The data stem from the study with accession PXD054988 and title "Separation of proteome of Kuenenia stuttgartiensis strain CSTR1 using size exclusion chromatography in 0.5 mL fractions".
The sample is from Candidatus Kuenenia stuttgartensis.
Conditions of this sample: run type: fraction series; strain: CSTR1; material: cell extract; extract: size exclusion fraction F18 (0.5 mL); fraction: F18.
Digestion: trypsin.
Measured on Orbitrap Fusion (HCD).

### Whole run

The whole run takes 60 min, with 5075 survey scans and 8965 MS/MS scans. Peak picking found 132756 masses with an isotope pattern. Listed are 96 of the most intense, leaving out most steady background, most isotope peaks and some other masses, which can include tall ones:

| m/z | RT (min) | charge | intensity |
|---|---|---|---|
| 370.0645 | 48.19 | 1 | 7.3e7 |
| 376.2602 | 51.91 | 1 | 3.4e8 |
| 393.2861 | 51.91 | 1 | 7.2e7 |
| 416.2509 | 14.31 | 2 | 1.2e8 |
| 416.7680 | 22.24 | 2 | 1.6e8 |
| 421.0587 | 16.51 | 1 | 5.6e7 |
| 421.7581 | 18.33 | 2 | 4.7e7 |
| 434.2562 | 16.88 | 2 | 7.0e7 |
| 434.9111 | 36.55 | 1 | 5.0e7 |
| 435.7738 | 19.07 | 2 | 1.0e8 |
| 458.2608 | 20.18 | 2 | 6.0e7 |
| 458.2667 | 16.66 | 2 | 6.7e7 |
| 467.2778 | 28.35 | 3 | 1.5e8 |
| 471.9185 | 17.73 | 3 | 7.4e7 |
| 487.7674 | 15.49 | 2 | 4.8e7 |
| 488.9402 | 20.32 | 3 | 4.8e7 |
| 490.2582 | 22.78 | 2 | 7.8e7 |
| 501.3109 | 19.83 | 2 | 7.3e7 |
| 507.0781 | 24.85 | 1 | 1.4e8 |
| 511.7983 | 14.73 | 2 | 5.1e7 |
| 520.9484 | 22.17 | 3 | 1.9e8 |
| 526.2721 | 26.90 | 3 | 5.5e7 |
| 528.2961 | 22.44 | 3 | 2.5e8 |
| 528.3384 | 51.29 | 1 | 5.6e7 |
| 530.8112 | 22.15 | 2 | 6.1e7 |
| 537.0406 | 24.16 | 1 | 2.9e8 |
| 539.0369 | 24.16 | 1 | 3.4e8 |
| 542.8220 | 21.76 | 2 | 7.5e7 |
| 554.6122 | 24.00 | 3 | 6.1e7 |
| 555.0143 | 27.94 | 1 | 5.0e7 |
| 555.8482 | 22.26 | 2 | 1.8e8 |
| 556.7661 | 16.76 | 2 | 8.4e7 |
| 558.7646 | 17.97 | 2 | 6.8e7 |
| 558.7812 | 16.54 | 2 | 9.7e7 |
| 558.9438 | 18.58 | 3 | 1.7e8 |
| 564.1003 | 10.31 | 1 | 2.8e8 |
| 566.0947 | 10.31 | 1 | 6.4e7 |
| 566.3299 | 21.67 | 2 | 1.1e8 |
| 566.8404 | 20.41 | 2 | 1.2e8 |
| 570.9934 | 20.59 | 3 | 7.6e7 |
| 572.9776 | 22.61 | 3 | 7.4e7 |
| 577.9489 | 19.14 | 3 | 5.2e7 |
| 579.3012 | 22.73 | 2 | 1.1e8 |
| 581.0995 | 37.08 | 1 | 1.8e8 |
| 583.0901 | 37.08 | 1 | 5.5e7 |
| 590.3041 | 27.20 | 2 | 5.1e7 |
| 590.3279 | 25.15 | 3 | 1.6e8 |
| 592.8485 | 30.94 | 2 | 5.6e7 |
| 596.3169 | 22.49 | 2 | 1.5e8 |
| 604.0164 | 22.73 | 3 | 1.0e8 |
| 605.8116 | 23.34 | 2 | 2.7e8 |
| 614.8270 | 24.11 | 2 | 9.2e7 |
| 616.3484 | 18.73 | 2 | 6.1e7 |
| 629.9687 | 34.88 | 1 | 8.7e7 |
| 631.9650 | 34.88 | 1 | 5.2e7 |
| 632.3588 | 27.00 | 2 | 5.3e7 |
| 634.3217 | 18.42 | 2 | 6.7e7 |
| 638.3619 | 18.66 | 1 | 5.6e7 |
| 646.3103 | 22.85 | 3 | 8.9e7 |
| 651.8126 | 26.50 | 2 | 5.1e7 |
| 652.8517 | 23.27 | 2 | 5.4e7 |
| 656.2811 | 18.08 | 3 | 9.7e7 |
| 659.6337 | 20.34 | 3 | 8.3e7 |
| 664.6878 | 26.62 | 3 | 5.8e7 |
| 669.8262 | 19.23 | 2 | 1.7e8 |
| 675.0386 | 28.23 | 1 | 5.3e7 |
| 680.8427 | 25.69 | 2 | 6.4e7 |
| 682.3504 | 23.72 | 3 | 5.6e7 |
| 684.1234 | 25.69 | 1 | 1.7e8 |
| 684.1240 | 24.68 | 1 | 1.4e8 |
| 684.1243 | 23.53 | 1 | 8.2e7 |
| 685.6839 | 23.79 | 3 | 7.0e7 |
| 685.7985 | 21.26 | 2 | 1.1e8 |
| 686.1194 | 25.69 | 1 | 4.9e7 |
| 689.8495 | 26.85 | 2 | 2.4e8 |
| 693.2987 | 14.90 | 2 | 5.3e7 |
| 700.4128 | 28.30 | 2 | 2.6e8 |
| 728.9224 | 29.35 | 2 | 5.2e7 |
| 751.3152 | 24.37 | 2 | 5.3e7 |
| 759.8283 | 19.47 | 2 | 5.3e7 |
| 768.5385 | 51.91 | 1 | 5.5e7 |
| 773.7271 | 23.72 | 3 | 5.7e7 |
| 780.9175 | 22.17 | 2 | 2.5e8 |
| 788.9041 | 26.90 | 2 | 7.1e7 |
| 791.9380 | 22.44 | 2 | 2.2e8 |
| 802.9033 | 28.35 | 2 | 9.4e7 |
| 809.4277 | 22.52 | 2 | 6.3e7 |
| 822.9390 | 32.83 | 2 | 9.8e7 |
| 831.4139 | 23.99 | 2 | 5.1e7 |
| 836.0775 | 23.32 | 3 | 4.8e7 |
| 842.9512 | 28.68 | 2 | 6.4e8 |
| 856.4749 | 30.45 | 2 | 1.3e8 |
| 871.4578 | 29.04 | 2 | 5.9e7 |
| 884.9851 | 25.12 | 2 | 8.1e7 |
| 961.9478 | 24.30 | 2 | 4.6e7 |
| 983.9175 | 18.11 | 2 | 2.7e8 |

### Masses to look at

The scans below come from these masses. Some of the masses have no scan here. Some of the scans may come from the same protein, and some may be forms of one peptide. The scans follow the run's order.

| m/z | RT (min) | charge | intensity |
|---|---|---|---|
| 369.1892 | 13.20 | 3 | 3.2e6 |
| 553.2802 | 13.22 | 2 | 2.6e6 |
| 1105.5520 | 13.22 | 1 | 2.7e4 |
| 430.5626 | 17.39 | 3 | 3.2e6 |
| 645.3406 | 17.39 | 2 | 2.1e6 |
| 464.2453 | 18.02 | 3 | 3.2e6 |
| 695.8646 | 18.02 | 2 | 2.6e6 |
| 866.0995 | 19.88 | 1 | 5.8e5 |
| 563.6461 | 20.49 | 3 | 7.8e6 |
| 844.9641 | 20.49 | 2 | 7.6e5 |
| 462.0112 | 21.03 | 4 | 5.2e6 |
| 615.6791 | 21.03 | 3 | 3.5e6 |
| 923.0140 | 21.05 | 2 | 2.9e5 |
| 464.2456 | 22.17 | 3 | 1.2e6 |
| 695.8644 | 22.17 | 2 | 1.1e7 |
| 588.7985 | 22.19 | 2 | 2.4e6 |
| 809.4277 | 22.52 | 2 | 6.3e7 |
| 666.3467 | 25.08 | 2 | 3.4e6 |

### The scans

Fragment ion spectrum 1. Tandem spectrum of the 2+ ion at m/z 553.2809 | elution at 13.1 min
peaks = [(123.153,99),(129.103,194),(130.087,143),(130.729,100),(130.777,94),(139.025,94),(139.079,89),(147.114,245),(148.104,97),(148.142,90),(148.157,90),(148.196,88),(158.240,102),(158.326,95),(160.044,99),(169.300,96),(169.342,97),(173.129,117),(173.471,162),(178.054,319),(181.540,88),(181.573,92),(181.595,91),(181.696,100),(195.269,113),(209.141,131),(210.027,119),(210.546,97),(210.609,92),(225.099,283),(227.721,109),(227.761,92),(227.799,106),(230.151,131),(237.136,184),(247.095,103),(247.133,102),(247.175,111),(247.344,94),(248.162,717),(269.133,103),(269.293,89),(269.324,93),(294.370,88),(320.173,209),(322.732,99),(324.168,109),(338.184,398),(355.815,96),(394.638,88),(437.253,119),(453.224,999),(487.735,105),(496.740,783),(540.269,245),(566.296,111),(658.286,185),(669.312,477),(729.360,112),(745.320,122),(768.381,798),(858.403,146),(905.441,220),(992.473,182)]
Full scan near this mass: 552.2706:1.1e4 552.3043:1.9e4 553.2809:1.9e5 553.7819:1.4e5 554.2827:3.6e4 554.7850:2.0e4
Marked peaks: 129.10: y1-H2O, 130.09: y1-NH3, 147.11: y1, 173.13: a2, 209.14: int(HV-CO), 225.10: int(SH), 230.15: y2-H2O, 237.14: int(HV), 248.16: y2, 320.17: b3-H2O, 324.17: int(SHV), 338.18: b3, 437.25: b4, 453.22: y7++, 487.74: y8-H2O++, 496.74: y8++, 540.27: y4, 566.30: b5, 669.31: y5, 729.36: b6, 768.38: y6, 858.40: b7, 905.44: y7, 992.47: y8
Putative IDs:
  ISHVEYETK (confident)
From: Elongation factor Tu (tufA, Q1Q123, Kuenenia stuttgartiensis)

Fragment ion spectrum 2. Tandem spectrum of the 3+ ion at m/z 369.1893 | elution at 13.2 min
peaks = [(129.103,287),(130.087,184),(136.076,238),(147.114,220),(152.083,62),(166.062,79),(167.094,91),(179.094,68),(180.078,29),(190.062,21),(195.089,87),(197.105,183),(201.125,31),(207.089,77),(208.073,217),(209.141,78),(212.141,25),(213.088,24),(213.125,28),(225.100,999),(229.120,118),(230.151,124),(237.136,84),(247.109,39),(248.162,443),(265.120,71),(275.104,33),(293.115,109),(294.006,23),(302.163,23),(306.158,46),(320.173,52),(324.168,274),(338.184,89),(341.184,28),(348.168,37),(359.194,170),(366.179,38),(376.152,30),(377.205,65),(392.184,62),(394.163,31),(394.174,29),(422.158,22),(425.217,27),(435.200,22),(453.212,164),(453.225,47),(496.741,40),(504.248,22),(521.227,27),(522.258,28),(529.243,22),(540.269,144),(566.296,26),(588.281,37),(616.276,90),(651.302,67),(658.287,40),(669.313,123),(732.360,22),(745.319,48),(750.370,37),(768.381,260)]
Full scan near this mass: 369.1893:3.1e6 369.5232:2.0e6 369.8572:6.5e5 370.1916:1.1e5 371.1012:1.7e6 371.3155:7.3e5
The same neutral mass as scan 1, at another charge and at about the same time. Shared peaks include that scan's b5, y1, y2, y4, y5, y6, y7++ and y8++.
Marked peaks: 129.10: y1-H2O, 130.09: y1-NH3, 136.08: imm Y, 147.11: y1, 201.13: b2, 230.15: y2-H2O, 248.16: y2, 306.16: int(SHV-H2O), 320.17: b3-H2O, 324.17: int(SHV), 338.18: b3, 348.17: int(HVE-H2O), 359.19: y3-H2O, 366.18: int(HVE), 376.15: int(YET-H2O), 377.21: y3, 392.18: int(VEY), 394.16: int(YET), 422.16: int(EYE), 453.21: int(SHVE), 453.23: y7++, 496.74: y8++, 521.23: int(VEYE), 522.26: y4-H2O, 529.24: int(HVEY), 540.27: y4, 566.30: b5, 651.30: y5-H2O, 669.31: y5, 750.37: y6-H2O, 768.38: y6
Putative IDs:
  ISHVEYETK (confident)
From: Elongation factor Tu (tufA, Q1Q123, Kuenenia stuttgartiensis)

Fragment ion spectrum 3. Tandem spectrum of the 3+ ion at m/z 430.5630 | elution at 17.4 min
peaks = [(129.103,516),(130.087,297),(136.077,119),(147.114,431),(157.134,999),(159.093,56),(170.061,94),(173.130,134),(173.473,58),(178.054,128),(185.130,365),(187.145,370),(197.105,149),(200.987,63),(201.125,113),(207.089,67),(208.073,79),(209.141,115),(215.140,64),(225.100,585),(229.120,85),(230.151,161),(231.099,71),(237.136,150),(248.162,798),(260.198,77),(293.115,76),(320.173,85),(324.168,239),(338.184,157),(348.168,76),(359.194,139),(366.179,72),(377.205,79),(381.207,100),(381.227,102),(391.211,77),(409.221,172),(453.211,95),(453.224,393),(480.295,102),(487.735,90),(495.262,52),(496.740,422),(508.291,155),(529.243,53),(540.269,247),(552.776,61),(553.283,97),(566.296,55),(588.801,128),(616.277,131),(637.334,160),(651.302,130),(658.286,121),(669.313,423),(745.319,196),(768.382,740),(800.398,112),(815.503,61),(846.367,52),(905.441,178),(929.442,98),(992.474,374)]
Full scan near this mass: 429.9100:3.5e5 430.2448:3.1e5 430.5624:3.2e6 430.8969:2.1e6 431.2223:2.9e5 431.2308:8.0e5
Compared with scan 1, this peptide measures about 184.12 Da heavier. The peaks in common include scan 1's y2, y4, y5, y6, y7, y7++, y8 and y8++.
Marked peaks: 129.10: y1-H2O, 130.09: y1-NH3, 136.08: imm Y, 147.11: y1, 157.13: a2, 173.13: int(IS-CO), 185.13: b2, 197.11: int(SH-CO), 201.13: int(IS), 207.09: int(SH-H2O), 209.14: int(HV-CO), 225.10: int(SH), 229.12: int(VE), 230.15: y2-H2O, 231.10: int(ET), 237.14: int(HV), 248.16: y2, 293.12: int(EY), 320.17: int(ISH-H2O), 324.17: int(SHV), 338.18: int(ISH), 348.17: int(HVE-H2O), 359.19: y3-H2O, 366.18: int(HVE), 377.21: y3, 409.22: int(AISH), 453.21: int(SHVE), 453.22: y7++, 487.74: y8-H2O++, 496.74: y8++, 529.24: int(HVEY), 540.27: y4, 553.28: y9++, 588.80: y10++, 651.30: y5-H2O, 669.31: y5, 768.38: y6, 905.44: y7, 992.47: y8
Putative IDs:
  IAISHVEYETK (confident)
From: Elongation factor Tu (tufA, Q1Q123, Kuenenia stuttgartiensis)

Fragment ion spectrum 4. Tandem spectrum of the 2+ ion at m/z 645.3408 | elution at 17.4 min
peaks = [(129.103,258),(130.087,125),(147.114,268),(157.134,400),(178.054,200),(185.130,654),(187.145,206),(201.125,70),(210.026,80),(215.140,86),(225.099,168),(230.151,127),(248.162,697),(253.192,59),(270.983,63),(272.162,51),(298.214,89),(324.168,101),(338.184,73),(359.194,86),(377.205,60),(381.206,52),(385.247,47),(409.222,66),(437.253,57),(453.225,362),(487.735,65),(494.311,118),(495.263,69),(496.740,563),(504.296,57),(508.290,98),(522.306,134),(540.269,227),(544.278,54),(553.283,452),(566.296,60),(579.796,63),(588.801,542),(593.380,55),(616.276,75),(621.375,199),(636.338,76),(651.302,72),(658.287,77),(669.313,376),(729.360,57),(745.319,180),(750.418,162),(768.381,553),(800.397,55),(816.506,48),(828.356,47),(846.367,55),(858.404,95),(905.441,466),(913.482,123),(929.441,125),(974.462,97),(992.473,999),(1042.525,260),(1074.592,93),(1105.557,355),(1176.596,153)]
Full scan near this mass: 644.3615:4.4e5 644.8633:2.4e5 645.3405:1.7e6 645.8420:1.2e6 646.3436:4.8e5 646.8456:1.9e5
Same neutral mass as scan 3, in a different charge state and at about the same time. Recurring here: that scan's y5, y6, y7, y7++, y8, y8++, y9++ and y10++.
Marked peaks: 129.10: y1-H2O, 130.09: y1-NH3, 147.11: y1, 157.13: a2, 185.13: b2, 201.13: int(IS), 225.10: int(SH), 230.15: y2-H2O, 248.16: y2, 272.16: int(AIS), 298.21: b3, 324.17: int(SHV), 338.18: int(ISH), 359.19: y3-H2O, 377.21: y3, 385.25: b4, 409.22: int(AISH), 437.25: int(ISHV), 453.23: y7++, 487.74: y8-H2O++, 494.31: a5, 496.74: y8++, 504.30: b5-H2O, 522.31: b5, 540.27: y4, 544.28: y9-H2O++, 553.28: y9++, 579.80: y10-H2O++, 588.80: y10++, 593.38: a6, 621.38: b6, 636.34: p-H2O++, 651.30: y5-H2O, 669.31: y5, 750.42: b7, 768.38: y6, 905.44: y7, 913.48: b8, 974.46: y8-H2O, 992.47: y8, 1042.53: b9, 1105.56: y9, 1176.60: y10
Putative IDs:
  IAISHVEYETK (confident)
From: Elongation factor Tu (tufA, Q1Q123, Kuenenia stuttgartiensis)

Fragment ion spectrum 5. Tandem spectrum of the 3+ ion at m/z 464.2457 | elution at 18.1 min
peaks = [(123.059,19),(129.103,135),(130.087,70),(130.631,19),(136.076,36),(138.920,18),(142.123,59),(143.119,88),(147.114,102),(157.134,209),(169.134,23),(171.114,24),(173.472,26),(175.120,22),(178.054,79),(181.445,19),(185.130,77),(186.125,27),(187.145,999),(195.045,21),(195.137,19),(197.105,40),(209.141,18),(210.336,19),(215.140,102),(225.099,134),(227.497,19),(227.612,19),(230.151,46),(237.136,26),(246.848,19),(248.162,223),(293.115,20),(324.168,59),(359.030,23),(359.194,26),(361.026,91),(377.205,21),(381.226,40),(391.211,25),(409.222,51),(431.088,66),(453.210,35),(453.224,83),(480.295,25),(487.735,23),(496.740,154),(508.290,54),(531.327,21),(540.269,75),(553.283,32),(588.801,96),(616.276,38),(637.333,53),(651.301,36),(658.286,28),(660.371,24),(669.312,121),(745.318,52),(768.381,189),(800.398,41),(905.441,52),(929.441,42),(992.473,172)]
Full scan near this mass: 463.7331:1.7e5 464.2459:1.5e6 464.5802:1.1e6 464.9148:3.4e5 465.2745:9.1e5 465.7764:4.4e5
Relative to scan 3, the neutral mass is about 101.05 Da heavier. Shared peaks include scan 3's y5, y6, y7, y7++, y8, y8++, y9++ and y10++.
Marked peaks: 129.10: y1-H2O, 130.09: y1-NH3, 136.08: imm Y, 147.11: y1, 157.13: int(IA-CO), 185.13: int(IA), 187.15: a2, 197.11: int(SH-CO), 209.14: int(HV-CO), 215.14: b2, 225.10: int(SH), 230.15: y2-H2O, 237.14: int(HV), 248.16: y2, 293.12: int(EY), 324.17: int(SHV), 359.19: y3-H2O, 377.21: y3, 409.22: int(AISH), 453.21: int(SHVE), 453.22: y7++, 487.74: y8-H2O++, 496.74: y8++, 540.27: y4, 553.28: y9++, 588.80: y10++, 651.30: y5-H2O, 669.31: y5, 768.38: y6, 905.44: y7, 992.47: y8
Putative IDs:
  TIAISHVEYETK (confident)
From: Elongation factor Tu (tufA, Q1Q123, Kuenenia stuttgartiensis)

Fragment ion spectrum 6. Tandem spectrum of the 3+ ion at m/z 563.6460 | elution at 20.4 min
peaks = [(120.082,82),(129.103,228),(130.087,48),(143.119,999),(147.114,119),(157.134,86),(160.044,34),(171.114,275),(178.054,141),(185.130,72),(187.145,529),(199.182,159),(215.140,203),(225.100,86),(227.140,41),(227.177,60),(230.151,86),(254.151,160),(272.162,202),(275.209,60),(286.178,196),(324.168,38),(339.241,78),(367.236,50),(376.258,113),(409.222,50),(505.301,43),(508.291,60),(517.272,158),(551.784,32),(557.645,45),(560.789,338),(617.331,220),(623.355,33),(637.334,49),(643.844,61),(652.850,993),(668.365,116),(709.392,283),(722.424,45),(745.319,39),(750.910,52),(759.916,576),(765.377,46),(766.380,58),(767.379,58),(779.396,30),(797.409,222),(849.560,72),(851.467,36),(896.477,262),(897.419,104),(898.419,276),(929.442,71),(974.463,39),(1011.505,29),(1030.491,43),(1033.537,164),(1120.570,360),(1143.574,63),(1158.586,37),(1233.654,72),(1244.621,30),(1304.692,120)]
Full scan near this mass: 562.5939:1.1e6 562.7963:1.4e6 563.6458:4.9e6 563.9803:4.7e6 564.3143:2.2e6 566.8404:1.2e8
Against scan 3, this peptide measures about 399.25 Da heavier. Shared peaks include that scan's y1. Shifted by that mass, divided by the ion's charge: scan 3's y7 to 1304.69 (y11 here), y7++ to 652.85 (y11++ here).
Marked peaks: 129.10: y1-H2O, 130.09: y1-NH3, 143.12: a2, 147.11: y1, 157.13: int(IA-CO), 171.11: b2, 185.13: int(IA), 187.15: int(IT-CO), 215.14: int(IT), 225.10: int(SH), 230.15: int(TK), 254.15: b3-H2O, 272.16: b3, 275.21: y2, 286.18: int(TIA), 324.17: int(SHV), 367.24: b4-H2O, 376.26: y3, 409.22: int(AISH), 505.30: y4, 517.27: y8++, 551.78: y9-H2O++, 557.65: p-H2O+++, 560.79: y9++, 617.33: y10++, 643.84: y11-H2O++, 652.85: y11++, 668.37: y5, 709.39: y12++, 750.91: y13-H2O++, 759.92: y13++, 779.40: y6-H2O, 797.41: y6, 896.48: y7, 1033.54: y8, 1120.57: y9, 1233.65: y10, 1304.69: y11
Putative IDs:
  GITIAISHVEYETKK (confident)
From: Elongation factor Tu (tufA, Q1Q123, Kuenenia stuttgartiensis)

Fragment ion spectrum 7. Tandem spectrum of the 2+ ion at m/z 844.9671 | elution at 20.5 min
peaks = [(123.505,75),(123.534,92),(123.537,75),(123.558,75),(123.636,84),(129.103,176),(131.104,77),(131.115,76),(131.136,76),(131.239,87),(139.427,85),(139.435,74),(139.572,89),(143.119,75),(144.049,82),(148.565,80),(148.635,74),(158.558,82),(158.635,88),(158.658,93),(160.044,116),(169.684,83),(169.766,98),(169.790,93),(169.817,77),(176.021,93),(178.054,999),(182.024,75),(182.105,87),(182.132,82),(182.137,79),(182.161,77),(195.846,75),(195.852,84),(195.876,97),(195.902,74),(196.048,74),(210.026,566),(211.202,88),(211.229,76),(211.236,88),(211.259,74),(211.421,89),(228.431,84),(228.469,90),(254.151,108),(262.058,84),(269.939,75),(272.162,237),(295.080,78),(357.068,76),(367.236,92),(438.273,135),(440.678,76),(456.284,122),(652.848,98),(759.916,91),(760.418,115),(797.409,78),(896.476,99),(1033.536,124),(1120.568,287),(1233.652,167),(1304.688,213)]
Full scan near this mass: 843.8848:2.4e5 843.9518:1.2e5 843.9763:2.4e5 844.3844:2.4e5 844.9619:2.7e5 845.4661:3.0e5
Same neutral mass as scan 6, in a different charge state and at about the same time. Shared peaks include scan 6's y6, y7, y8, y9, y10, y11, y11++ and y13++.
Marked peaks: 129.10: y1-H2O, 143.12: a2, 254.15: b3-H2O, 272.16: b3, 367.24: b4-H2O, 438.27: b5-H2O, 456.28: b5, 652.85: y11++, 759.92: y13++, 760.42: y13++ 13C, 797.41: y6, 896.48: y7, 1033.54: y8, 1120.57: y9, 1233.65: y10, 1304.69: y11
Putative IDs:
  GITIAISHVEYETKK (confident)
From: Elongation factor Tu (tufA, Q1Q123, Kuenenia stuttgartiensis)

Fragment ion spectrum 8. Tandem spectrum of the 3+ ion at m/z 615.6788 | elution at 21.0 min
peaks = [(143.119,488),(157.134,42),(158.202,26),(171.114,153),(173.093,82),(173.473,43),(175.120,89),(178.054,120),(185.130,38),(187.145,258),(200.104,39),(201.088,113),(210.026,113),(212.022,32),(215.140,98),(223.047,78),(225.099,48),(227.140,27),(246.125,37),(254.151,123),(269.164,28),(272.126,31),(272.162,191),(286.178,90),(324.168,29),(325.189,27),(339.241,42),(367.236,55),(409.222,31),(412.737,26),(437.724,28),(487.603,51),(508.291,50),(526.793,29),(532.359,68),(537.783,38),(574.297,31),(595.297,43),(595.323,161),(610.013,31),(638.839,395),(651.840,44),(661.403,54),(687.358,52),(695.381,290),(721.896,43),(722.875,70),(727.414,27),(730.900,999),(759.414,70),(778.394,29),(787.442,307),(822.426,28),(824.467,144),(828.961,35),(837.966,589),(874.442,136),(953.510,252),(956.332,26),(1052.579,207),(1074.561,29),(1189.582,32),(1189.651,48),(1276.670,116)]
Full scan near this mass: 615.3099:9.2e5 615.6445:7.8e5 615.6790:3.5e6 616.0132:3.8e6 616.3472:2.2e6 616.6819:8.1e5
Against scan 7, the neutral mass is about 156.09 Da heavier. Shared peaks include that scan's b3. Moved by the same mass, divided by the ion's charge: scan 7's y6 to 953.51 (y7 here), y7 to 1052.58 (y8 here), y9 to 1276.67 (y10 here), y11++ to 730.90 (y12++ here), y13++ to 837.97 (y14++ here).
Marked peaks: 143.12: a2, 157.13: int(IA-CO), 171.11: b2, 175.12: y1, 185.13: int(IA), 187.15: int(IT-CO), 215.14: int(IT), 225.10: int(SH), 254.15: b3-H2O, 272.16: b3, 286.18: int(TIA), 324.17: int(SHV), 367.24: b4-H2O, 409.22: int(AISH), 412.74: y6++, 526.79: y8++, 532.36: y4, 595.32: y9++, 610.01: p-NH3+++, 638.84: y10++, 661.40: y5, 695.38: y11++, 721.90: y12-H2O++, 730.90: y12++, 787.44: y13++, 824.47: y6, 828.96: y14-H2O++, 837.97: y14++, 953.51: y7, 1052.58: y8, 1276.67: y10
Putative IDs:
  GITIAISHVEYETKKR (confident)
From: Elongation factor Tu (tufA, Q1Q123, Kuenenia stuttgartiensis)

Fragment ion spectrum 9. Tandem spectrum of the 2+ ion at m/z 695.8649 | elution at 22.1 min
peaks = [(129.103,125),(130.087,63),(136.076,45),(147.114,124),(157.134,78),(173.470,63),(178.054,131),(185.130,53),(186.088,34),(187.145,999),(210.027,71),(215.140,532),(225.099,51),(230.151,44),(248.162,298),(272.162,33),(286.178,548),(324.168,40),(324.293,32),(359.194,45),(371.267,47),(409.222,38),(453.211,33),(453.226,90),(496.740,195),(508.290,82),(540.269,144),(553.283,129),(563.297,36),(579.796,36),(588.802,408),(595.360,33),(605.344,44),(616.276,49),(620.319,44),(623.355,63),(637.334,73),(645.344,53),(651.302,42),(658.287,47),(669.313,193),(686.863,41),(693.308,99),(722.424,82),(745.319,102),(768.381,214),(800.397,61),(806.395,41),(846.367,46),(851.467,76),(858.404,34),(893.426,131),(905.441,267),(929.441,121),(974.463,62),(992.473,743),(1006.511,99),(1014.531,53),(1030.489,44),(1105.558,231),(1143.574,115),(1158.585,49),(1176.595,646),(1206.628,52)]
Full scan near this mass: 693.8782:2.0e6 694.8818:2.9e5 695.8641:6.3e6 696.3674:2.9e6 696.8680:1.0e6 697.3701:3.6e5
The same neutral mass as scan 5, at another charge, but 4 min later. The peaks in common include that scan's y5, y6, y7, y7++, y8, y8++, y9++ and y10++.
Marked peaks: 129.10: y1-H2O, 130.09: y1-NH3, 136.08: imm Y, 147.11: y1, 157.13: int(IA-CO), 185.13: int(IA), 187.15: a2, 215.14: b2, 225.10: int(SH), 230.15: y2-H2O, 248.16: y2, 272.16: int(AIS), 286.18: b3, 324.17: int(SHV), 359.19: y3-H2O, 409.22: int(AISH), 453.21: int(SHVE), 453.23: y7++, 496.74: y8++, 540.27: y4, 553.28: y9++, 579.80: y10-H2O++, 588.80: y10++, 595.36: a6, 605.34: b6-H2O, 623.36: b6, 645.34: y11++, 651.30: y5-H2O, 669.31: y5, 686.86: p-H2O++, 722.42: b7, 768.38: y6, 851.47: b8, 905.44: y7, 974.46: y8-H2O, 992.47: y8, 1014.53: b9, 1105.56: y9, 1143.57: b10, 1158.59: y10-H2O, 1176.60: y10
Putative IDs:
  TIAISHVEYETK (confident)
From: Elongation factor Tu (tufA, Q1Q123, Kuenenia stuttgartiensis)

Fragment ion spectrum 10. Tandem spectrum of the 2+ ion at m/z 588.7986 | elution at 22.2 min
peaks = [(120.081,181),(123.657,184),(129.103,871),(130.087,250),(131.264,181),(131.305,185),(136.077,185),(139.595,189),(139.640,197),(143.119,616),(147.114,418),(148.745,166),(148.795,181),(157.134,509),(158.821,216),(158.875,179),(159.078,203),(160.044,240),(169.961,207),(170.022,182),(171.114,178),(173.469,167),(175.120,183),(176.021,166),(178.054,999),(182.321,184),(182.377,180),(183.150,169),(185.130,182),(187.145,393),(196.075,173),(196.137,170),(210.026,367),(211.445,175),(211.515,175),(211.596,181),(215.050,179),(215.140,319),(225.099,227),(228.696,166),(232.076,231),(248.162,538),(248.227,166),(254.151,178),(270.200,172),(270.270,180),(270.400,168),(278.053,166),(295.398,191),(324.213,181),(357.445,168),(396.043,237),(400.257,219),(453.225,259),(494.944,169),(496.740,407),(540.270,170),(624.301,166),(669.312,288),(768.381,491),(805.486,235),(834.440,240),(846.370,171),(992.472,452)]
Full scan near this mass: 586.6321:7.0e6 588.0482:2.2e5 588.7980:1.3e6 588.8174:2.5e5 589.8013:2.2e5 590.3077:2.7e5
Compared with scan 1, the neutral mass is about 71.04 Da heavier. Shared peaks include that scan's y1, y2, y4, y5, y6, y7++, y8 and y8++.
Marked peaks: 129.10: y1-H2O, 130.09: y1-NH3, 136.08: imm Y, 147.11: y1, 157.13: a2, 185.13: b2, 248.16: y2, 254.15: b3-H2O, 453.23: y7++, 496.74: y8++, 540.27: y4, 669.31: y5, 768.38: y6, 992.47: y8
Putative IDs:
  AISHVEYETK (confident)
From: Elongation factor Tu (tufA, Q1Q123, Kuenenia stuttgartiensis)

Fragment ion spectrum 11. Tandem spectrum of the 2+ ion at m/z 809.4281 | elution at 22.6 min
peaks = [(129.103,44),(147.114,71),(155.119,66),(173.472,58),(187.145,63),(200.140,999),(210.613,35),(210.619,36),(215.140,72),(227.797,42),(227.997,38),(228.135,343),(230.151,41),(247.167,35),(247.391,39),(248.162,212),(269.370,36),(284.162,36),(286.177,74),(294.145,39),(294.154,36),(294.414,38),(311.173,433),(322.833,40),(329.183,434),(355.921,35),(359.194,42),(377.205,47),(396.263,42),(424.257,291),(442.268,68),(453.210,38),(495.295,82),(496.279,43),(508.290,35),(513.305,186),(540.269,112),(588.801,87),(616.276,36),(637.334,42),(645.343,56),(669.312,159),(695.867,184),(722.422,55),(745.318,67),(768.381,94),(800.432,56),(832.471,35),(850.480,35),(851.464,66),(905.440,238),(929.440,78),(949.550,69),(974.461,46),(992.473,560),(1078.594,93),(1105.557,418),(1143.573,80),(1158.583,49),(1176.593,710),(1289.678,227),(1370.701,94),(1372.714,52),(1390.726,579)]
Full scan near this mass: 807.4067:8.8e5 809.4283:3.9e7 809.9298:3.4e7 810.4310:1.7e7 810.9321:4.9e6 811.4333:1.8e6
Marked peaks: 129.10: y1-H2O, 147.11: y1, 187.15: int(IT-CO), 200.14: a2, 215.14: int(IT), 228.14: b2, 230.15: y2-H2O, 248.16: y2, 286.18: int(TIA), 311.17: b3-H2O, 329.18: b3, 359.19: y3-H2O, 377.21: y3, 424.26: b4-H2O, 442.27: b4, 453.21: int(SHVE), 495.30: b5-H2O, 513.31: b5, 540.27: y4, 588.80: y10++, 645.34: y11++, 669.31: y5, 695.87: y12++, 768.38: y6, 800.43: p-H2O++, 832.47: b8-H2O, 850.48: b8, 905.44: y7, 949.55: b9, 974.46: y8-H2O, 992.47: y8, 1078.59: b10, 1105.56: y9, 1158.58: y10-H2O, 1176.59: y10, 1289.68: y11, 1370.70: b12, 1372.71: y12-H2O, 1390.73: y12
Putative IDs:
  [Carbamidomethyl]-GITIAISHVEYETK (unlikely)
From: Elongation factor Tu (tufA, Q1Q123, Kuenenia stuttgartiensis), if the peptide is right

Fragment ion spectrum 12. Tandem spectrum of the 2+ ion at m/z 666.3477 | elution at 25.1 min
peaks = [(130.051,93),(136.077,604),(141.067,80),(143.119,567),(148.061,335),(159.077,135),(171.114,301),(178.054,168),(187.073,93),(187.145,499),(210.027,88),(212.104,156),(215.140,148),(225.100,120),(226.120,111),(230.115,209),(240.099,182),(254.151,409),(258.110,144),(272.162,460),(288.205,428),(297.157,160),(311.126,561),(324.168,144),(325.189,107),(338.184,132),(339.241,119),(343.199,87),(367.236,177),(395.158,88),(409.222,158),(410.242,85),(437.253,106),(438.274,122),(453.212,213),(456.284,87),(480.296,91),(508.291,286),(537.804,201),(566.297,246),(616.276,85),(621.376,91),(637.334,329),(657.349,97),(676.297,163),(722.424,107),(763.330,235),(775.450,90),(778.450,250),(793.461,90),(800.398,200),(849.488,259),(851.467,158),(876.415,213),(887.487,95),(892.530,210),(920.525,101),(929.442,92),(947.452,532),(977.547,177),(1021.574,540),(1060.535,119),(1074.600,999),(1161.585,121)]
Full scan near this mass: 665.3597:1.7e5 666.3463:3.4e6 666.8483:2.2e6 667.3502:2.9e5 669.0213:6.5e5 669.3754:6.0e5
Relative to scan 6, the neutral mass is about 357.24 Da lighter. Recurring here: that scan's b2 and b3. Moved by the same mass: scan 6's y4 to 148.06 (y1 here), y5 to 311.13 (y2 here), y8 to 676.30 (y5 here), y9 to 763.33 (y6 here), y10 to 876.42 (y7 here).
Marked peaks: 130.05: y1-H2O, 136.08: imm Y, 143.12: a2, 148.06: y1, 171.11: b2, 187.15: int(IT-CO), 215.14: int(IT), 225.10: int(SH), 254.15: b3-H2O, 272.16: b3, 311.13: y2, 324.17: int(SHV), 338.18: int(ISH), 367.24: b4-H2O, 409.22: int(AISH), 437.25: int(ISHV), 438.27: b5-H2O, 453.21: int(SHVE), 456.28: b5, 657.35: p-H2O++, 676.30: y5, 763.33: y6, 775.45: b8-H2O, 793.46: b8, 876.42: y7, 892.53: b9, 929.44: y8-H2O, 947.45: y8, 1021.57: b10, 1060.54: y9, 1161.59: y10
Putative IDs:
  GITIAISHVEYE (confident)
From: Elongation factor Tu (tufA, Q1Q123, Kuenenia stuttgartiensis)

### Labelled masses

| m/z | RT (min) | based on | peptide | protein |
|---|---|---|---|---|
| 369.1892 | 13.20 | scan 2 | ISHVEYETK | tufA |
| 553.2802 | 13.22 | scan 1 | ISHVEYETK | tufA |
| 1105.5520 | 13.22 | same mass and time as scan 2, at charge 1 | ISHVEYETK | tufA |
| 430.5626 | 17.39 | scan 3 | IAISHVEYETK | tufA |
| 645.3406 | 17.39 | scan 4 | IAISHVEYETK | tufA |
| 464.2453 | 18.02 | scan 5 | TIAISHVEYETK | tufA |
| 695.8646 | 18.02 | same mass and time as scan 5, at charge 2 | TIAISHVEYETK | tufA |
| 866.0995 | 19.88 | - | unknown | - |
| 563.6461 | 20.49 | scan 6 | GITIAISHVEYETKK | tufA |
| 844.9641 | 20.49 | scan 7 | GITIAISHVEYETKK | tufA |
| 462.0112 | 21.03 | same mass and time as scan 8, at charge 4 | GITIAISHVEYETKKR | tufA |
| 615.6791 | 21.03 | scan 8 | GITIAISHVEYETKKR | tufA |
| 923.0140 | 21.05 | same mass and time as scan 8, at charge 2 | GITIAISHVEYETKKR | tufA |
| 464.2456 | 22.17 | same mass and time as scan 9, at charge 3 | TIAISHVEYETK | tufA |
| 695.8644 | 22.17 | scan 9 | TIAISHVEYETK | tufA |
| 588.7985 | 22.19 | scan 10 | AISHVEYETK | tufA |
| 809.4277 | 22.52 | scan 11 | [Carbamidomethyl]-GITIAISHVEYETK (only a guess) | tufA, if the peptide is right |
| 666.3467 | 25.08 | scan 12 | GITIAISHVEYE | tufA |

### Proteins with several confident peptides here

- Scans 1, 2, 3, 4, 5, 6, 7, 8, 9, 10 and 12: 7 peptides of Elongation factor Tu (tufA, Q1Q123, Kuenenia stuttgartiensis). These scans cover residues 60-75 of its 400 residues. Scan 11 may belong here too.